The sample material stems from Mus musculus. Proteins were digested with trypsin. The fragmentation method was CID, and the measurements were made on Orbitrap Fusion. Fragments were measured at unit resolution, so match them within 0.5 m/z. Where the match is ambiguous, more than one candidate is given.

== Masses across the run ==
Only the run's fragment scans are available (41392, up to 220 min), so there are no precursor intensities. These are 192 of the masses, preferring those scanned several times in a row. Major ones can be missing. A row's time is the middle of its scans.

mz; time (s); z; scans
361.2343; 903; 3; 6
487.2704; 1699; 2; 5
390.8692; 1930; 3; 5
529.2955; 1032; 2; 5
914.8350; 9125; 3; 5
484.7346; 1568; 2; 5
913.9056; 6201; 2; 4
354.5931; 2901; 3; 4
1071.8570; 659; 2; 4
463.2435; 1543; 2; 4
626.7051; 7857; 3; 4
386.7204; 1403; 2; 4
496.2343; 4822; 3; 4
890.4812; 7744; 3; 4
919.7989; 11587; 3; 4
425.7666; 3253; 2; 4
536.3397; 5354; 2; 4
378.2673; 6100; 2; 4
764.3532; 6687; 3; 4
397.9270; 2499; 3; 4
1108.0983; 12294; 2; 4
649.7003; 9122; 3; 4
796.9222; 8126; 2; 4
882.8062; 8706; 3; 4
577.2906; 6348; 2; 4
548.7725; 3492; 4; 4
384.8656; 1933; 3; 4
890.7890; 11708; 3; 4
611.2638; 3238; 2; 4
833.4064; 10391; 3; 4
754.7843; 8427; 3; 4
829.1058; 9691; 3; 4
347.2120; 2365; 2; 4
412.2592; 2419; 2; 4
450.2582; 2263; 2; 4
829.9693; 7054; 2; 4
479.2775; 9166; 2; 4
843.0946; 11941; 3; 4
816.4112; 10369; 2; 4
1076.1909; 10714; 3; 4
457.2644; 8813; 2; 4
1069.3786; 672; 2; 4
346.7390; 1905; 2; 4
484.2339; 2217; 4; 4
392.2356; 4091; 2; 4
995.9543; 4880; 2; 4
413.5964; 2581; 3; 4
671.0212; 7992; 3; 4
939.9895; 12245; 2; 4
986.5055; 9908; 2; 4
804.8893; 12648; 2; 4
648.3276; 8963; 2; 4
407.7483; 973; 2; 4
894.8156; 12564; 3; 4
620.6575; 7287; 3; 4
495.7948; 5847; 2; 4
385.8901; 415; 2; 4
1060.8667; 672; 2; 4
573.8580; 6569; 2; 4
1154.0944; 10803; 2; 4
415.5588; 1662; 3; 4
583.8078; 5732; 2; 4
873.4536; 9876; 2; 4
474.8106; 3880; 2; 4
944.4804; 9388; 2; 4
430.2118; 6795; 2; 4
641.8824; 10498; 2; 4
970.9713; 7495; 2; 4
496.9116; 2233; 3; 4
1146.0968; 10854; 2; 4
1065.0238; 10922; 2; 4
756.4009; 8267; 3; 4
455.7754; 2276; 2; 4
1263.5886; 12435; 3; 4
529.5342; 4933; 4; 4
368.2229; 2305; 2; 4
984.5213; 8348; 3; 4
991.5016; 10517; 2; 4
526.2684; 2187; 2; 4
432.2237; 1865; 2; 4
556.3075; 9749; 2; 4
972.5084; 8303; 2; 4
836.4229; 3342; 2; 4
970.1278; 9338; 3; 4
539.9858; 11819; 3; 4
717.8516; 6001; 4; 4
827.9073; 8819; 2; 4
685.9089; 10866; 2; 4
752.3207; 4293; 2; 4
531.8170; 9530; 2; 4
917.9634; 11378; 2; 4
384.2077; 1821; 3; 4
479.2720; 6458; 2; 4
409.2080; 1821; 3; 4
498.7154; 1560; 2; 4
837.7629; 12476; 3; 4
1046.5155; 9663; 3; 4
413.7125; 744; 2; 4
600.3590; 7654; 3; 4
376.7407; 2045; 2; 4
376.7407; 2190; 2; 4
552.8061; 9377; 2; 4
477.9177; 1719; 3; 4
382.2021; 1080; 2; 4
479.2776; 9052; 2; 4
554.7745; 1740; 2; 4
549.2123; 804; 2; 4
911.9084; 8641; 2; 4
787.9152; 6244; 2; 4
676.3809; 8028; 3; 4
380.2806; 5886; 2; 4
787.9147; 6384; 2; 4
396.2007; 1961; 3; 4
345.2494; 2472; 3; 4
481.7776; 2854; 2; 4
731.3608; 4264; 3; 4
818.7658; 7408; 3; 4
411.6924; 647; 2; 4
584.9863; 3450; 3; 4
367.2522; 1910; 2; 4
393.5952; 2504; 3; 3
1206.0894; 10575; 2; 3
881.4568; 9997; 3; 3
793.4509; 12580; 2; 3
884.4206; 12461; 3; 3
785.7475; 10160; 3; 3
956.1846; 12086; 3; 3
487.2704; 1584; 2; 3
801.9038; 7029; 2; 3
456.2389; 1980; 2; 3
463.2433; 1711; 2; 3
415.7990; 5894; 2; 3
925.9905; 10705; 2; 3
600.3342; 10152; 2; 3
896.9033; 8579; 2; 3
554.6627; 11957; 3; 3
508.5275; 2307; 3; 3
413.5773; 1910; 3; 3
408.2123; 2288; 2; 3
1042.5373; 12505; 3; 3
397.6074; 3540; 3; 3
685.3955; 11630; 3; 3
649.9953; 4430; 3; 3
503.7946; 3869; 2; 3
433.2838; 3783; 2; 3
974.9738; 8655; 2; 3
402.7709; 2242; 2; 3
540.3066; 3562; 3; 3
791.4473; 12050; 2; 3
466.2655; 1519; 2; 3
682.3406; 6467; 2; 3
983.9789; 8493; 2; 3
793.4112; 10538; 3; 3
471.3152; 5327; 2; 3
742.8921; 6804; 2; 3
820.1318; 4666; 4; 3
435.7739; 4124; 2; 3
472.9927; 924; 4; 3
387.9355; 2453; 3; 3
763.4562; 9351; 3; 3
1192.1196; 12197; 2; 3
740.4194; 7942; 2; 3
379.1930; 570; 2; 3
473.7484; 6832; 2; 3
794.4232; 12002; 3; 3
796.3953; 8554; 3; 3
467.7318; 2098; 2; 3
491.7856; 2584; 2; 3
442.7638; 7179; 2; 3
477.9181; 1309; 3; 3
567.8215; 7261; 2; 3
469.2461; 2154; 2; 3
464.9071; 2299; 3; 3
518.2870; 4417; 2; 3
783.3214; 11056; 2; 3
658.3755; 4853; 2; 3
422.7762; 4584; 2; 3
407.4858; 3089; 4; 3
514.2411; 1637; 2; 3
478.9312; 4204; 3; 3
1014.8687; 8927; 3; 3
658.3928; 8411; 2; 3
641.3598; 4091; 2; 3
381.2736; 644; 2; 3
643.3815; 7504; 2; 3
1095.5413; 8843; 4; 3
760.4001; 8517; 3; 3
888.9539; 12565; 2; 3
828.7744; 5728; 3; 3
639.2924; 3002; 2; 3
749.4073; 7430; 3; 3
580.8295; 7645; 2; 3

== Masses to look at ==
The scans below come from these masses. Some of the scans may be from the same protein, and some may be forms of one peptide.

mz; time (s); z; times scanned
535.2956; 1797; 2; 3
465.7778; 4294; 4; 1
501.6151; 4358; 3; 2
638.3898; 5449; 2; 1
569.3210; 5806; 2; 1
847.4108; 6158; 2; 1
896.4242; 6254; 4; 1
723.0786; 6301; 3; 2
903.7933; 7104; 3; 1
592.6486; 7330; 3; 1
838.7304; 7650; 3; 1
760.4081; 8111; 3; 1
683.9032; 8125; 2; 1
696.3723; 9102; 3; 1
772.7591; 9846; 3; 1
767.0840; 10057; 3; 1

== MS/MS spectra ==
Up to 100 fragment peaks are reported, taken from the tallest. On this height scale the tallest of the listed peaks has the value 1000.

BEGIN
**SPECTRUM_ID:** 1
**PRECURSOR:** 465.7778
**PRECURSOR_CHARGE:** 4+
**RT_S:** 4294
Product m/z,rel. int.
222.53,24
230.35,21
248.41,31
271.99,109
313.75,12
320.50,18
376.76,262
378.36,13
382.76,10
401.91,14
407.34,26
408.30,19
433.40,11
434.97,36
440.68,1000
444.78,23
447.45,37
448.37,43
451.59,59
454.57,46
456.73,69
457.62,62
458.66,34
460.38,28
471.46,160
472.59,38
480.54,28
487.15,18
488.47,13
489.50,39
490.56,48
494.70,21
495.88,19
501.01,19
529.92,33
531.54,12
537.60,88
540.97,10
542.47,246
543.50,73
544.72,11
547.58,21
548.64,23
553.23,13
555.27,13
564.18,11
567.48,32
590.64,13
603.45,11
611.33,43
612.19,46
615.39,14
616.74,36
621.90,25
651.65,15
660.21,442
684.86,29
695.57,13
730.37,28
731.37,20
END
Suggested sequence: K[+229.1629]IAPYVAHNFNK[+229.1629]
Conf.: probable
Interpreted peaks: b3^2+ = 271.99 | y9^3+ = 440.68 | b6^2+ = 451.59 | b2 = 471.46 | b2 isotope = 472.59 | y6^2+ = 480.54 | y2 = 490.56 | y7^2+ = 529.92 | b3 = 542.47 | b3 isotope = 543.50 | y9^2+ = 660.21

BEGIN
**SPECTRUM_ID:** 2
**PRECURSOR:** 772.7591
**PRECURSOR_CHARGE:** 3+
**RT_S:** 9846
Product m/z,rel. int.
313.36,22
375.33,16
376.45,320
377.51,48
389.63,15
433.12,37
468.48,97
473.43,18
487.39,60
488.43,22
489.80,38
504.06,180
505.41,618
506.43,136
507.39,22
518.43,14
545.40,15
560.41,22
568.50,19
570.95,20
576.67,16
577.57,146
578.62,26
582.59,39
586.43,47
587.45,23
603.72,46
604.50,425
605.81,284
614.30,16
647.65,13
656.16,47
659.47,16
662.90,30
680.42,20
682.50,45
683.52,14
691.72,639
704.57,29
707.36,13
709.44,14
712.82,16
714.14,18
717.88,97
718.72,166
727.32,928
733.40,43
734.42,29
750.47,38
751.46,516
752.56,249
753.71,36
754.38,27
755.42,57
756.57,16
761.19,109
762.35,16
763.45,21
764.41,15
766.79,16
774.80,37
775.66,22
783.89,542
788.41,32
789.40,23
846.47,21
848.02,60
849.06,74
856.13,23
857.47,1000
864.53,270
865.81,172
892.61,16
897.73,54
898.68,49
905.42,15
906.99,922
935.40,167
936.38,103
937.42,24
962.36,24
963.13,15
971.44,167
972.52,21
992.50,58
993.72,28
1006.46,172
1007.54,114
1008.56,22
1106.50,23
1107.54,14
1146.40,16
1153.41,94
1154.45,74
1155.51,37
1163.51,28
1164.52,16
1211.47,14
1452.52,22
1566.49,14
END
Suggested sequence: [+229.1629]-AYSEALAAFGNGALFVEK[+229.1629]
Conf.: confident
Interpreted peaks: y1 = 376.45 | y1 isotope = 377.51 | y6^2+ or b7^2+ = 468.48 | y2-H2O = 487.39 | y2-H2O isotope = 488.43 | b8^2+ = 504.06 | y2 = 505.41 | y2 isotope = 506.43 | b9^2+ = 577.57 | y9^2+ = 582.59 | y3-H2O = 586.43 | y3 = 604.50 | b10^2+ = 605.81 | y10^2+ = 656.16 | b11^2+ = 662.90 | y11^2+ or b12^2+ = 691.72 | b13-H2O^2+ or y12-H2O^2+ = 717.88 | y12^2+ or b13^2+ = 727.32 | y4 or b5 = 751.46 | y13^2+ or b14^2+ = 783.89 | b15-H2O^2+ = 848.02 | y5 or b6 = 864.53 | b7 or y6 = 935.40 | b17^2+ = 971.44 | y7 = 992.50 | b8 = 1006.46 | b8 isotope = 1007.54 | b9 = 1153.41 | b9 isotope = 1154.45

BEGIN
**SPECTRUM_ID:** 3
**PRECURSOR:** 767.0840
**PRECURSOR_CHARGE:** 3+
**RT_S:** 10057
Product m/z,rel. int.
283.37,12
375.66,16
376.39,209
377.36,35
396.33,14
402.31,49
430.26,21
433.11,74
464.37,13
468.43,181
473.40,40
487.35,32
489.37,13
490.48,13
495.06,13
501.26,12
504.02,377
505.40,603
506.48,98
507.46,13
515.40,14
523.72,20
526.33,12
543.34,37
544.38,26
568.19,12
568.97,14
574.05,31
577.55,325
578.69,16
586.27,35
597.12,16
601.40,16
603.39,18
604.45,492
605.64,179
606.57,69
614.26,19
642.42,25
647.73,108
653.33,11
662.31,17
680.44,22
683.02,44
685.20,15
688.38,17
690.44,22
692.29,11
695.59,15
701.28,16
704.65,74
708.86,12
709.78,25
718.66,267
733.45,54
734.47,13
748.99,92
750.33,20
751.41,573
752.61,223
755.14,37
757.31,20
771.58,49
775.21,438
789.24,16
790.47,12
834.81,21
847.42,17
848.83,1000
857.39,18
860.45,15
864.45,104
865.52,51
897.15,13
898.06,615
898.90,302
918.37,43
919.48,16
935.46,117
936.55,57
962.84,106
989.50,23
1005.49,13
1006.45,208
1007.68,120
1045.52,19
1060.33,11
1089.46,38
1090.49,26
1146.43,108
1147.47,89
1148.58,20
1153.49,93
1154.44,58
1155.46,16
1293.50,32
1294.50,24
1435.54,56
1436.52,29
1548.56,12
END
Suggested sequence: [+229.1629]-AYSEALAAFGN[-17.0265]GALFVEK[+229.1629]
Conf.: unlikely
Interpreted peaks: y6^2+ or b7^2+ = 468.43 | y2-H2O = 487.35 | b8^2+ = 504.02 | y2 = 505.40 | y2 isotope = 506.48 | y9^2+ = 574.05 | b9^2+ = 577.55 | y3-H2O = 586.27 | y3 = 604.45 | y3 isotope = 605.64 | y10^2+ = 647.73 | b4 = 680.44 | y12^2+ or b13^2+ = 718.66 | y4 or b5 = 751.41 | y13^2+ or b14^2+ = 775.21 | b15^2+ = 848.83 | y5 or b6 = 864.45 | b16^2+ = 898.06 | y6 or b7 = 935.46 | b17^2+ = 962.84 | b8 = 1006.45 | y8 = 1089.46 | y8 isotope = 1090.49 | y9 = 1146.43 | y9 isotope = 1147.47 | b9 = 1153.49 | b9 isotope = 1154.44 | y10 = 1293.50 | y10 isotope = 1294.50

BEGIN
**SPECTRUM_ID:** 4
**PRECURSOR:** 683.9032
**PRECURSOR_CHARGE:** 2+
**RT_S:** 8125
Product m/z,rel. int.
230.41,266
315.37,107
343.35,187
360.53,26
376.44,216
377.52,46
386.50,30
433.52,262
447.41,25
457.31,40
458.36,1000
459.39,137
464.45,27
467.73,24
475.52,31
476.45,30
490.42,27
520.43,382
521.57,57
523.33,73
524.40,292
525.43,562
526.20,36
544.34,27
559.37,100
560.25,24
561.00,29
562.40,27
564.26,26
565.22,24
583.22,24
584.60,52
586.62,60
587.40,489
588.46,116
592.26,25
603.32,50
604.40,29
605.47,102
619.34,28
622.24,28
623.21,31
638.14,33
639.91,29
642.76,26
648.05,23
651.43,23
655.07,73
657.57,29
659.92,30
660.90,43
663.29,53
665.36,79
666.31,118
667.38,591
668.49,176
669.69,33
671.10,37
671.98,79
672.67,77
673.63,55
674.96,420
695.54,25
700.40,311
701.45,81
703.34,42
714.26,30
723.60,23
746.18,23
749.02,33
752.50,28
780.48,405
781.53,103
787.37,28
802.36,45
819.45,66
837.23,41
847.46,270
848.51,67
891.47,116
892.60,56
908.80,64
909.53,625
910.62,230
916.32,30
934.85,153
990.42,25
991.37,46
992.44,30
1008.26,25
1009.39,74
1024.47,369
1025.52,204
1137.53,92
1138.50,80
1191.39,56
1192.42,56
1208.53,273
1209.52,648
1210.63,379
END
Suggested sequence: [+229.1629]-IDELFSGK[+229.1629]
Conf.: confident
Interpreted peaks: a1 = 315.37 | b1 = 343.35 | y1 = 376.44 | y1 isotope = 377.52 | y2 = 433.52 | b2 = 458.36 | b2 isotope = 459.39 | y3 = 520.43 | y3 isotope = 521.57 | a3 = 559.37 | b3 = 587.40 | b3 isotope = 588.46 | y4 = 667.38 | y4 isotope = 668.49 | precursor-H2O^2+ = 674.96 | b4 = 700.40 | b4 isotope = 701.45 | y5 = 780.48 | y5 isotope = 781.53 | b5 = 847.46 | b5 isotope = 848.51 | y6-H2O = 891.47 | y6 = 909.53 | y6 isotope = 910.62 | y7 = 1024.47 | y7 isotope = 1025.52

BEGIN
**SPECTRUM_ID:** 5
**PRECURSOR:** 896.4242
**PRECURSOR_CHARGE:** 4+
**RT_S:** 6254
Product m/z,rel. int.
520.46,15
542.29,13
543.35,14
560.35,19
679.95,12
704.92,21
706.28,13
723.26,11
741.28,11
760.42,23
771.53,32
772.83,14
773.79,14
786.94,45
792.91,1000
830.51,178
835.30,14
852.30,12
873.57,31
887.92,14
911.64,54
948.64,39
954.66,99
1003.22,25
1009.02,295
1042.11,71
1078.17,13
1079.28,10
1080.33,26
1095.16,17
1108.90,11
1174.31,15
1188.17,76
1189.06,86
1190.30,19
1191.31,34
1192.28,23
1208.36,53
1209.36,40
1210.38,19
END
Suggested sequence: SGNSDVYENEIPGGQYTNLHFQAHSM[+15.9949]GLGSK[+229.1629]
Conf.: likely
Could also be: SGNSDVYENEIP[+15.9949]GGQYTNLHFQAHSMGLGSK[+229.1629] [unlikely]
Positional isomers that this scan does not fully resolve.
Interpreted peaks (top candidate): y21^3+ = 830.51 | y20^2+ = 1188.17 | b11-NH3 = 1191.31 | b11-NH3 isotope = 1192.28 | b11 = 1208.36 | b11 isotope = 1209.36

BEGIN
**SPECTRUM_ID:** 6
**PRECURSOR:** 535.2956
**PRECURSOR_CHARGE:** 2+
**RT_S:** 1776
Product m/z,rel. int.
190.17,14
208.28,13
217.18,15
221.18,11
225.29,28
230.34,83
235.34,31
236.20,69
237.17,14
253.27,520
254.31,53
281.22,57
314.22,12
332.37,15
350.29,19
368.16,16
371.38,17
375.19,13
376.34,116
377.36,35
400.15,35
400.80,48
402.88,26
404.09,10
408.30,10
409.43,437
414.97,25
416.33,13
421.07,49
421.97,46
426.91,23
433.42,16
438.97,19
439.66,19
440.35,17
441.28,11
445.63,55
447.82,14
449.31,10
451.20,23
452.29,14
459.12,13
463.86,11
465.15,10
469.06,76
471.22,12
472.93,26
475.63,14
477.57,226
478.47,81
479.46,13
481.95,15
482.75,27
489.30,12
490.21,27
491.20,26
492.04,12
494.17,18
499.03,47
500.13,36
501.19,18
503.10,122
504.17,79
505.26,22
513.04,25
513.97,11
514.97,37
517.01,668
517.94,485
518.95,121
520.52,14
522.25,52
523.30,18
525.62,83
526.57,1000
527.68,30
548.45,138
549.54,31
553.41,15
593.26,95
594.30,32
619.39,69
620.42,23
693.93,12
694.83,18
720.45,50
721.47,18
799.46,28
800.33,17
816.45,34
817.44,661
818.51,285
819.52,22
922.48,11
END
Suggested sequence: DHPTAATK[+229.1629]
Conf.: confident
Interpreted peaks: b2 = 253.27 | y1 = 376.34 | y1 isotope = 377.36 | y6^2+ = 409.43 | b4 = 451.20 | b5 = 522.25 | b5 isotope = 523.30 | precursor-H2O^2+ = 526.57 | y3 = 548.45 | y3 isotope = 549.54 | b6 = 593.26 | b6 isotope = 594.30 | y4 = 619.39 | y4 isotope = 620.42 | y5 = 720.45 | y5 isotope = 721.47 | y6-H2O = 799.46 | y6-H2O isotope = 800.33 | y6 = 817.44 | y6 isotope = 818.51

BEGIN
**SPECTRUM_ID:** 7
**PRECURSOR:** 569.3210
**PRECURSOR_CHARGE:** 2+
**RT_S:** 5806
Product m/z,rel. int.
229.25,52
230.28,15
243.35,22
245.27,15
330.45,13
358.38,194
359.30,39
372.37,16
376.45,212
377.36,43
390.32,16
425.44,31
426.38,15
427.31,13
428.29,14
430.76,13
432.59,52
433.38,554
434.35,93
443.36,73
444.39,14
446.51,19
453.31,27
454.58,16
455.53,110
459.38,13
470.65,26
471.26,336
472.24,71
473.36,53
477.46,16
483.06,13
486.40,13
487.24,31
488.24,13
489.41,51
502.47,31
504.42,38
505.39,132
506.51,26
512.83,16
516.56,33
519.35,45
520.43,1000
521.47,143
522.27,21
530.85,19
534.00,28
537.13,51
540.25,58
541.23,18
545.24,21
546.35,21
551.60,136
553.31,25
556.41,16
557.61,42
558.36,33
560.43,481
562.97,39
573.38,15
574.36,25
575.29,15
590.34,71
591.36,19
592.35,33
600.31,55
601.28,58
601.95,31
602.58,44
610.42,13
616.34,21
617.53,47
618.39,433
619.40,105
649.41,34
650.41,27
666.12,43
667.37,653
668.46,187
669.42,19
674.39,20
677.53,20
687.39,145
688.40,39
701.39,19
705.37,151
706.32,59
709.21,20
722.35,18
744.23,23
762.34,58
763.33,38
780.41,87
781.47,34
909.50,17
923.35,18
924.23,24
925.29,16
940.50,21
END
Compared with scan 4, this peptide measures about 229.16 Da lighter. The peaks in common include scan 4's y1, y2, y3, y4 and y5. Shifted by that mass: that scan's b2 to 229.25, b4 to 471.26, b5 to 618.39.
Suggested sequence: IDELFSGK[+229.1629]
Conf.: confident
Interpreted peaks: b2 = 229.25 | b3 or y1-H2O = 358.38 | y1 = 376.45 | y1 isotope = 377.36 | y2 = 433.38 | y2 isotope = 434.35 | b4-H2O = 453.31 | y6^2+ = 455.53 | b4 = 471.26 | b4 isotope = 472.24 | y3 = 520.43 | y3 isotope = 521.47 | precursor-H2O^2+ = 560.43 | b5-H2O = 600.31 | b5 = 618.39 | b5 isotope = 619.40 | y4-H2O = 649.41 | y4 = 667.37 | y4 isotope = 668.46 | b6-H2O = 687.39 | b6-H2O isotope = 688.40 | b6 = 705.37 | b6 isotope = 706.32 | b7 = 762.34 | y5 = 780.41 | y5 isotope = 781.47

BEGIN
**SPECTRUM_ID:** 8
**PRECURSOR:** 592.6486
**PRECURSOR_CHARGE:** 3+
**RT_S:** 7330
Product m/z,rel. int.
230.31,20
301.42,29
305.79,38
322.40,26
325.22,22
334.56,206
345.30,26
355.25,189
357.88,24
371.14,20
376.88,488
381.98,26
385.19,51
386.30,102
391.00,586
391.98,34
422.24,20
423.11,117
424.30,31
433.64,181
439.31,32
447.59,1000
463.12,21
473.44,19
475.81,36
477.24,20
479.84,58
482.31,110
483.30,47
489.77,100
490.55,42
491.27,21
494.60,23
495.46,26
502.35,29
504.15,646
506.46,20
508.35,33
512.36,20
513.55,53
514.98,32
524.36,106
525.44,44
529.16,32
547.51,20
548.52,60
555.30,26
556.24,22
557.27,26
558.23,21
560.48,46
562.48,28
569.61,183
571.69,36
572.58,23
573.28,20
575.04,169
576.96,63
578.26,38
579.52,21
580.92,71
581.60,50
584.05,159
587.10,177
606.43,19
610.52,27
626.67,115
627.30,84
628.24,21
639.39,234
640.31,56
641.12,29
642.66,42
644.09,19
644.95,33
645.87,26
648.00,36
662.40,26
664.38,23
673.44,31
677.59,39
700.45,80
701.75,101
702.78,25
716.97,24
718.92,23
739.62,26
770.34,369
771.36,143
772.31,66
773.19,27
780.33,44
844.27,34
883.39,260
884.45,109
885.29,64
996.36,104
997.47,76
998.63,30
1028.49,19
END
Suggested sequence: [+229.1629]-N[+0.9840]HQGLLLMDTTFR
Conf.: confident
Interpreted peaks: b4^2+ = 334.56 | b1 = 345.30 | y6-H2O^2+ = 376.88 | b5^2+ = 391.00 | y3 = 423.11 | y3 isotope = 424.30 | b6^2+ = 447.59 | b2 = 482.31 | b2 isotope = 483.30 | y8-H2O^2+ = 489.77 | b7^2+ = 504.15 | y4 = 524.36 | y4 isotope = 525.44 | b8^2+ = 569.61 | y10-H2O^2+ = 575.04 | y10^2+ = 584.05 | b9^2+ = 626.67 | y5 = 639.39 | y5 isotope = 640.31 | y6 = 770.34 | y6 isotope = 771.36 | b5 = 780.33 | y7 = 883.39 | y7 isotope = 884.45 | y8 = 996.36 | y8 isotope = 997.47

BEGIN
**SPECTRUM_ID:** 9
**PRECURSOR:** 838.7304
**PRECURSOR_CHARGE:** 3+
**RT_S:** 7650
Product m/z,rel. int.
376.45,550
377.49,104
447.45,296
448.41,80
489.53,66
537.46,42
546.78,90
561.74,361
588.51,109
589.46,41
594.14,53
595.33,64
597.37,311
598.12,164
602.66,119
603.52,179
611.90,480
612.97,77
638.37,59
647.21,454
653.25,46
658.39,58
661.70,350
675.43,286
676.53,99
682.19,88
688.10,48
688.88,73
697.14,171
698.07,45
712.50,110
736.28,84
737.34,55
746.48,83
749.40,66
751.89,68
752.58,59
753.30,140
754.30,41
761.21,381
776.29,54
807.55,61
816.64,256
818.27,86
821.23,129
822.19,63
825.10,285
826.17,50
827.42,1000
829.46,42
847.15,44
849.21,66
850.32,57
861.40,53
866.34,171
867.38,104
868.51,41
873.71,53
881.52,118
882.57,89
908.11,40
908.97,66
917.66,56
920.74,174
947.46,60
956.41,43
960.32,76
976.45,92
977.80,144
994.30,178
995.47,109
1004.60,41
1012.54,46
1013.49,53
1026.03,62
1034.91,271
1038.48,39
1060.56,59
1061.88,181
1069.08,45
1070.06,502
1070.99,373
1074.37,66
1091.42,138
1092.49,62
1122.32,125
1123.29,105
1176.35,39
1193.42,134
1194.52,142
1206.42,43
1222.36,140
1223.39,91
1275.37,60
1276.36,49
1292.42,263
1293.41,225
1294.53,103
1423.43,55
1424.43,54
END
Suggested sequence: QFYDQALQQAVMDDDANNAK[+229.1629]
Conf.: confident
Interpreted peaks: y1 = 376.45 | y1 isotope = 377.49 | y2 = 447.45 | y2 isotope = 448.41 | b9^2+ or y3 = 561.74 | b10-H2O^2+ = 588.51 | b10^2+ = 597.37 | y9^2+ = 611.90 | b11^2+ = 647.21 | y4-NH3 = 658.39 | y10^2+ = 661.70 | y4 = 675.43 | y4 isotope = 676.53 | b5 = 682.19 | y11^2+ = 697.14 | b12^2+ = 712.50 | b6-NH3 = 736.28 | y5 = 746.48 | b6 = 753.30 | b6 isotope = 754.30 | y12^2+ = 761.21 | y13^2+ = 825.10 | b14^2+ = 827.42 | y6 = 861.40 | b7 = 866.34 | b7 isotope = 867.38 | y14^2+ = 881.52 | b16^2+ = 920.74 | y7 = 976.45 | b17^2+ = 977.80 | b8 = 994.30 | b8 isotope = 995.47 | b18^2+ = 1034.91 | y17^2+ = 1038.48 | b19^2+ = 1070.06 | y8 = 1091.42 | y8 isotope = 1092.49 | b10 or y19^2+ = 1193.42 | y9 = 1222.36 | y9 isotope = 1223.39

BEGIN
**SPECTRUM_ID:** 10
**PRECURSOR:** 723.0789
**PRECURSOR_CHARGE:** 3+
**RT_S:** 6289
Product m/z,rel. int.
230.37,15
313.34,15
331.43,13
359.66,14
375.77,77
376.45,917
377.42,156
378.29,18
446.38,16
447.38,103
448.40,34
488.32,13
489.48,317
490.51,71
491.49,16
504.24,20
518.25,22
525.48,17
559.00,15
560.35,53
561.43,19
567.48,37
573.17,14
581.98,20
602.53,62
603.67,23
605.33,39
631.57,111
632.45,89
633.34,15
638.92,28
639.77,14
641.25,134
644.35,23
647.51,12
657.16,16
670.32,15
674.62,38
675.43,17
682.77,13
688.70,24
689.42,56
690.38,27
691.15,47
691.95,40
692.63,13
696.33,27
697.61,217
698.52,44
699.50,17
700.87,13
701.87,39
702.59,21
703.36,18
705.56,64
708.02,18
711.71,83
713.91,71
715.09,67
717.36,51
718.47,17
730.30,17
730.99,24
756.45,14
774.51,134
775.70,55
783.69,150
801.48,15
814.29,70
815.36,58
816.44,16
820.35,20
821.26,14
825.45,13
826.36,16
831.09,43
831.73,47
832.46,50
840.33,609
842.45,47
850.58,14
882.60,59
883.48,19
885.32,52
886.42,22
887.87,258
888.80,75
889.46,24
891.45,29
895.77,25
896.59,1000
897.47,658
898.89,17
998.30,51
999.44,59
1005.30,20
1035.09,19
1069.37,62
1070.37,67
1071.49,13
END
Suggested sequence: K[+229.1629]AYVEANQM[+15.9949]LGDLIK[+229.1629]
Conf.: probable
Could also be: [+229.1629]-KAYVEANQM[+15.9949]LGDLIK[+229.1629] [unlikely]
Positional isomers that this scan does not fully resolve.
Interpreted peaks (top candidate): y1 = 376.45 | y1 isotope = 377.42 | y2 = 489.48 | y2 isotope = 490.51 | b8^2+ = 567.48 | y3 = 602.53 | y3 isotope = 603.67 | y9^2+ = 638.92 | b9^2+ = 641.25 | b10^2+ = 697.61 | y5 = 774.51 | y5 isotope = 775.70 | b12^2+ = 783.69 | b13^2+ = 840.33 | y6 or b14-H2O^2+ = 887.87 | b14^2+ = 896.59

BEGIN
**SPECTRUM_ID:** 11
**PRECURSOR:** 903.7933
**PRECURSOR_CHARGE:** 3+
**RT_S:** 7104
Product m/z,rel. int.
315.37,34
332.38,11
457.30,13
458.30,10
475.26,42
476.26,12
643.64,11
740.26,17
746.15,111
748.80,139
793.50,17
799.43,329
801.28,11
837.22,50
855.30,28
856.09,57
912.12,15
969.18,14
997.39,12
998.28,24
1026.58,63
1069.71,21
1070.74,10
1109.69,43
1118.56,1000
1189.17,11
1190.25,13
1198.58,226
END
Suggested sequence: NSLC[+57.0215]PSGGNILTPLLQQDC[+57.0215]HQK[+229.1629]
Conf.: confident
Interpreted peaks: b3 = 315.37 | b4 = 475.26 | b4 isotope = 476.26 | y18^3+ = 746.15 | y10^2+ = 748.80 | y20^3+ = 837.22 | y12^2+ = 855.30 | y17^2+ = 1069.71 | y18^2+ = 1118.56 | y19^2+ = 1198.58

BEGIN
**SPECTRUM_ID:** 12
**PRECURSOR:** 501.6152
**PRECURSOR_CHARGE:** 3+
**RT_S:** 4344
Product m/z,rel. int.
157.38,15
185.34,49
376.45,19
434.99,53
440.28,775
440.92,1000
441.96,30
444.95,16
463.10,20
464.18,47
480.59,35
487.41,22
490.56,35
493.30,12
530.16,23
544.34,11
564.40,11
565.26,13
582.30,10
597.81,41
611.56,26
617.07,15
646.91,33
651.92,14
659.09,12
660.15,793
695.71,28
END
Relative to scan 1, this peptide measures about 357.26 Da lighter. Recurring here: scan 1's y2, y6^2+, y7^2+ and y9^2+. Moved by the same mass: that scan's b3 to 185.34 (b2 here).
Suggested sequence: IAPYVAHNFNK[+229.1629]
Conf.: confident
Interpreted peaks: b2 = 185.34 | y10^3+ = 464.18 | y6^2+ = 480.59 | y2 = 490.56 | y7^2+ = 530.16 | y8^2+ = 611.56 | y9^2+ = 660.15 | y10^2+ = 695.71

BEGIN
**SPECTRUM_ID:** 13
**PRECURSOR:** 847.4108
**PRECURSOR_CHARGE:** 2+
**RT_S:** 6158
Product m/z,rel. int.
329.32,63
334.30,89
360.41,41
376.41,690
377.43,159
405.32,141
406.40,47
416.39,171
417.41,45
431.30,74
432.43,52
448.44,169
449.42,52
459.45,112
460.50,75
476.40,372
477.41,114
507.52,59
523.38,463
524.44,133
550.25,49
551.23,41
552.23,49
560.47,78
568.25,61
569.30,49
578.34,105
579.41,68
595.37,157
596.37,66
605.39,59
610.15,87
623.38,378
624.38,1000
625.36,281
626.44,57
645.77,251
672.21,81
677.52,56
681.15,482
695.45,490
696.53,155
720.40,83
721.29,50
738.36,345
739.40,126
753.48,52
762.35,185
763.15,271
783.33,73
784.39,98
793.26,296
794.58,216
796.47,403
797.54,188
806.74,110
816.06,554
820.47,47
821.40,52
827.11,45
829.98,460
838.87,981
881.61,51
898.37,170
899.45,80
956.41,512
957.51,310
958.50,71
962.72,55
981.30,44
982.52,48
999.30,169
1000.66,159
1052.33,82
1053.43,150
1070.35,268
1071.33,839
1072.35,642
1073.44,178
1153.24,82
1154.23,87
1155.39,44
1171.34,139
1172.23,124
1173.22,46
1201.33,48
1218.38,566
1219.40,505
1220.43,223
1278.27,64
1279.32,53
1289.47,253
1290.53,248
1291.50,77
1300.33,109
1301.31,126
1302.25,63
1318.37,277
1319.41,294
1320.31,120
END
Suggested sequence: GLYAAFDC[+57.0215]TATM[+15.9949]K[+229.1629]
Conf.: confident
Interpreted peaks: b3 = 334.30 | y1 = 376.41 | y1 isotope = 377.43 | b4 = 405.32 | b4 isotope = 406.40 | b5 = 476.40 | b5 isotope = 477.41 | y2 = 523.38 | y2 isotope = 524.44 | b6-H2O = 605.39 | y8^2+ = 610.15 | b6 = 623.38 | y3 = 624.38 | y3 isotope = 625.36 | y4-H2O = 677.52 | y10^2+ = 681.15 | y4 = 695.45 | y4 isotope = 696.53 | b7-H2O = 720.40 | b7-H2O isotope = 721.29 | b7 = 738.36 | b7 isotope = 739.40 | y11^2+ = 762.35 | y5 = 796.47 | y5 isotope = 797.54 | b8 = 898.37 | b8 isotope = 899.45 | y6 = 956.41 | y6 isotope = 957.51 | b9-H2O = 981.30 | b9 = 999.30 | b10-H2O = 1052.33 | b10 = 1070.35 | y7 = 1071.33 | y7 isotope = 1072.35 | b11 = 1171.34 | b11 isotope = 1172.23 | y8 = 1218.38 | y8 isotope = 1219.40 | y9 = 1289.47 | y9 isotope = 1290.53 | b12 = 1318.37

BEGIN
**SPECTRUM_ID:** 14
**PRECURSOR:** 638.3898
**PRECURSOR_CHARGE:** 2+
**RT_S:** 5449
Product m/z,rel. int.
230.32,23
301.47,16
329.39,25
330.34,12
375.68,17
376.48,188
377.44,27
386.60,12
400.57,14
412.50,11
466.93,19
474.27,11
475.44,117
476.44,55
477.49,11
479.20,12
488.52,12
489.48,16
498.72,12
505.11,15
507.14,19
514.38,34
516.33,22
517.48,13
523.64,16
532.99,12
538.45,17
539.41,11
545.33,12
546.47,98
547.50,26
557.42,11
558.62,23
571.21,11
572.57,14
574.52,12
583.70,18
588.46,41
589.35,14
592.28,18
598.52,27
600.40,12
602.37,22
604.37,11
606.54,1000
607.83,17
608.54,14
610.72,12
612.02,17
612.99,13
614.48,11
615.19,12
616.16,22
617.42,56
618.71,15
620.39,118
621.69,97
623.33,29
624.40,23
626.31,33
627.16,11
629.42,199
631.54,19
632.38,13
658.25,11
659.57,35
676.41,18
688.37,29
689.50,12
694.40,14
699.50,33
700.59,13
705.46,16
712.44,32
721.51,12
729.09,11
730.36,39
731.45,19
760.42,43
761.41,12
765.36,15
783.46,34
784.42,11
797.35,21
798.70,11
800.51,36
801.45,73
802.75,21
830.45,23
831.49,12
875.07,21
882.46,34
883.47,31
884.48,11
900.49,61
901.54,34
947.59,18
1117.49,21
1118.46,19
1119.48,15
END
Suggested sequence: VSTEVTLAVK[+229.1629]
Conf.: confident
Interpreted peaks: y1 = 376.48 | y1 isotope = 377.44 | y2 = 475.44 | b5 = 516.33 | y3 = 546.47 | y3 isotope = 547.50 | b6 = 617.42 | precursor-H2O^2+ = 629.42 | y4 = 659.57 | b7-H2O = 712.44 | b7 = 730.36 | b7 isotope = 731.45 | b8-H2O = 783.46 | b8-H2O isotope = 784.42 | b8 = 801.45 | b9-H2O = 882.46 | b9 = 900.49 | b9 isotope = 901.54

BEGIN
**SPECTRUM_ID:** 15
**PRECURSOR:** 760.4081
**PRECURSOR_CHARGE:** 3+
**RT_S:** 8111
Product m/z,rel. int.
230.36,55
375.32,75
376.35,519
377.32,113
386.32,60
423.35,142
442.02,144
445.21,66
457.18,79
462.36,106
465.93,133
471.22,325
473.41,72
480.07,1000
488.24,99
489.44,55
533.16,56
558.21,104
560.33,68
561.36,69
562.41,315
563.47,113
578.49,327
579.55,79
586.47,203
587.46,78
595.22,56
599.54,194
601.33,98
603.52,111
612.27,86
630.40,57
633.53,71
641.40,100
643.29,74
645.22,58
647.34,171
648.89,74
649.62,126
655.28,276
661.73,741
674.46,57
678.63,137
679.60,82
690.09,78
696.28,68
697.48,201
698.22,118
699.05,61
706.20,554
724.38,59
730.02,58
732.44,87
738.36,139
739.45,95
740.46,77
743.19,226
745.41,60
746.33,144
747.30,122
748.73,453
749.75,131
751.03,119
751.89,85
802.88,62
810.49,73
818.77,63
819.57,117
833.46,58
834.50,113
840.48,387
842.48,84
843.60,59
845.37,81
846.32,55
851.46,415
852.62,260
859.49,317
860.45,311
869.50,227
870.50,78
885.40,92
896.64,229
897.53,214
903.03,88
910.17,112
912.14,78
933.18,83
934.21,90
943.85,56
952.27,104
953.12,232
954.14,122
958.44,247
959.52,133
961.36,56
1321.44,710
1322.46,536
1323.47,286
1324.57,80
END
Suggested sequence: DMAGLLK[+229.1629]PAAC[+57.0215]TM[+15.9949]LVSSLR
Conf.: confident
Interpreted peaks: y4-NH3 = 445.21 | y4 = 462.36 | b7^2+ = 480.07 | b5 = 488.24 | y5 = 561.36 | b10^2+ = 599.54 | b6 = 601.33 | y12^2+ = 661.73 | y6 = 674.46 | y17^3+ = 678.63 | b12^2+ = 730.02 | y14^2+ = 896.64 | b16^2+ or y15^2+ = 953.12 | b7 = 958.44 | b7 isotope = 959.52 | y12 = 1321.44 | y12 isotope = 1322.46

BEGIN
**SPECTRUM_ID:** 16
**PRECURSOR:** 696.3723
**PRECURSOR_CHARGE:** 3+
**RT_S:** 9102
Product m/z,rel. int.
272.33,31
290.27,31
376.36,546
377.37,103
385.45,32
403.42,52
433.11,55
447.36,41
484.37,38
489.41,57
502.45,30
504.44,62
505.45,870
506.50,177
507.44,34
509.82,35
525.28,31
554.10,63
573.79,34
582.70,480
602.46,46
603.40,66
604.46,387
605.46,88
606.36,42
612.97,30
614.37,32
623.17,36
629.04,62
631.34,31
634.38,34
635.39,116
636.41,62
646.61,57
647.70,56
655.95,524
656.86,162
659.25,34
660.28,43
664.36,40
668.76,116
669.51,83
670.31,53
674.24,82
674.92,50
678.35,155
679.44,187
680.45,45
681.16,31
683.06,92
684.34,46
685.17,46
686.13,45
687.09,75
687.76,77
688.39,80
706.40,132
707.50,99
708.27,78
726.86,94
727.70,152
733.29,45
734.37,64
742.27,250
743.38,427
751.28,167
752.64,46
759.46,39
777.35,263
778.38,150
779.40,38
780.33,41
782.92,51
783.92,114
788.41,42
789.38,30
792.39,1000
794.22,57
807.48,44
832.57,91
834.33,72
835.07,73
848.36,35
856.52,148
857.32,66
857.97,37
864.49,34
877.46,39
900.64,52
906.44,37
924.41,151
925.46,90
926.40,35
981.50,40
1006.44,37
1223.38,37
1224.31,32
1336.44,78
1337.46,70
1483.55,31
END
Relative to scan 2, the neutral mass is about 229.16 Da lighter. Recurring here: scan 2's y1, y2, y3, y9^2+ and y10^2+. Moved by the same mass, divided by the ion's charge: that scan's b8 to 777.35, b9 to 924.41, b17^2+ to 856.52.
Suggested sequence: AYSEALAAFGNGALFVEK[+229.1629]
Conf.: confident
Interpreted peaks: y1 = 376.36 | y1 isotope = 377.37 | y2 = 505.45 | y2 isotope = 506.50 | y9^2+ = 582.70 | y3 = 604.46 | y3 isotope = 605.46 | b6 = 635.39 | b6 isotope = 636.41 | y10^2+ = 655.95 | b14^2+ = 668.76 | a7 = 678.35 | b7-H2O = 688.39 | b7 = 706.40 | y12^2+ = 726.86 | b15^2+ = 742.27 | y4 = 751.28 | b8-H2O = 759.46 | b8 = 777.35 | b8 isotope = 778.38 | y13^2+ = 783.92 | b16^2+ = 792.39 | b17^2+ = 856.52 | y5 = 864.49 | b9 = 924.41 | b9 isotope = 925.46 | b10 = 981.50

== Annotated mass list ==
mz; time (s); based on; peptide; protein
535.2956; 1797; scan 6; DHPTAATK[+229.1629]; Pc
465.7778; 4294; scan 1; K[+229.1629]IAPYVAHNFNK[+229.1629]; Pc
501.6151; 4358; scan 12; IAPYVAHNFNK[+229.1629]; Pc
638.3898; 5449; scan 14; VSTEVTLAVK[+229.1629]; Sacm1l
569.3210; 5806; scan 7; IDELFSGK[+229.1629]; Cd81
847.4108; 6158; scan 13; GLYAAFDC[+57.0215]TATM[+15.9949]K[+229.1629]; Pc
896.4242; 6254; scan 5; SGNSDVYENEIPGGQYTNLHFQAHSM[+15.9949]GLGSK[+229.1629] (site uncertain); Pc
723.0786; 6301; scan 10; K[+229.1629]AYVEANQM[+15.9949]LGDLIK[+229.1629] (site uncertain); Pc
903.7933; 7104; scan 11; NSLC[+57.0215]PSGGNILTPLLQQDC[+57.0215]HQK[+229.1629]; Cd81
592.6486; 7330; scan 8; [+229.1629]-N[+0.9840]HQGLLLMDTTFR; Pc
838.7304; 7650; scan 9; QFYDQALQQAVMDDDANNAK[+229.1629]; Cd81
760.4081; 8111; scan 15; DMAGLLK[+229.1629]PAAC[+57.0215]TM[+15.9949]LVSSLR; Pc
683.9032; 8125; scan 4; [+229.1629]-IDELFSGK[+229.1629]; Cd81
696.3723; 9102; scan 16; AYSEALAAFGNGALFVEK[+229.1629]; Pc
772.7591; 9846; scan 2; [+229.1629]-AYSEALAAFGNGALFVEK[+229.1629]; Pc
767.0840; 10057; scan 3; [+229.1629]-AYSEALAAFGN[-17.0265]GALFVEK[+229.1629] (only a guess); Pc, if the peptide is right

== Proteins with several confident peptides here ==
- Scans 1, 2, 5, 6, 8, 10, 12, 13, 15 and 16: 9 peptides of Pyruvate carboxylase, mitochondrial (Pc, Q05920). These scans cover residues 220-237, 435-442, 559-571, 589-600, 742-760, 843-886 and 892-906 of its 1178 residues. Scan 3 may belong here too.
- Scans 4, 7, 9 and 11: 3 peptides of CD81 antigen (Cd81, P35762). These scans cover residues 125-144 and 172-201 of its 236 residues.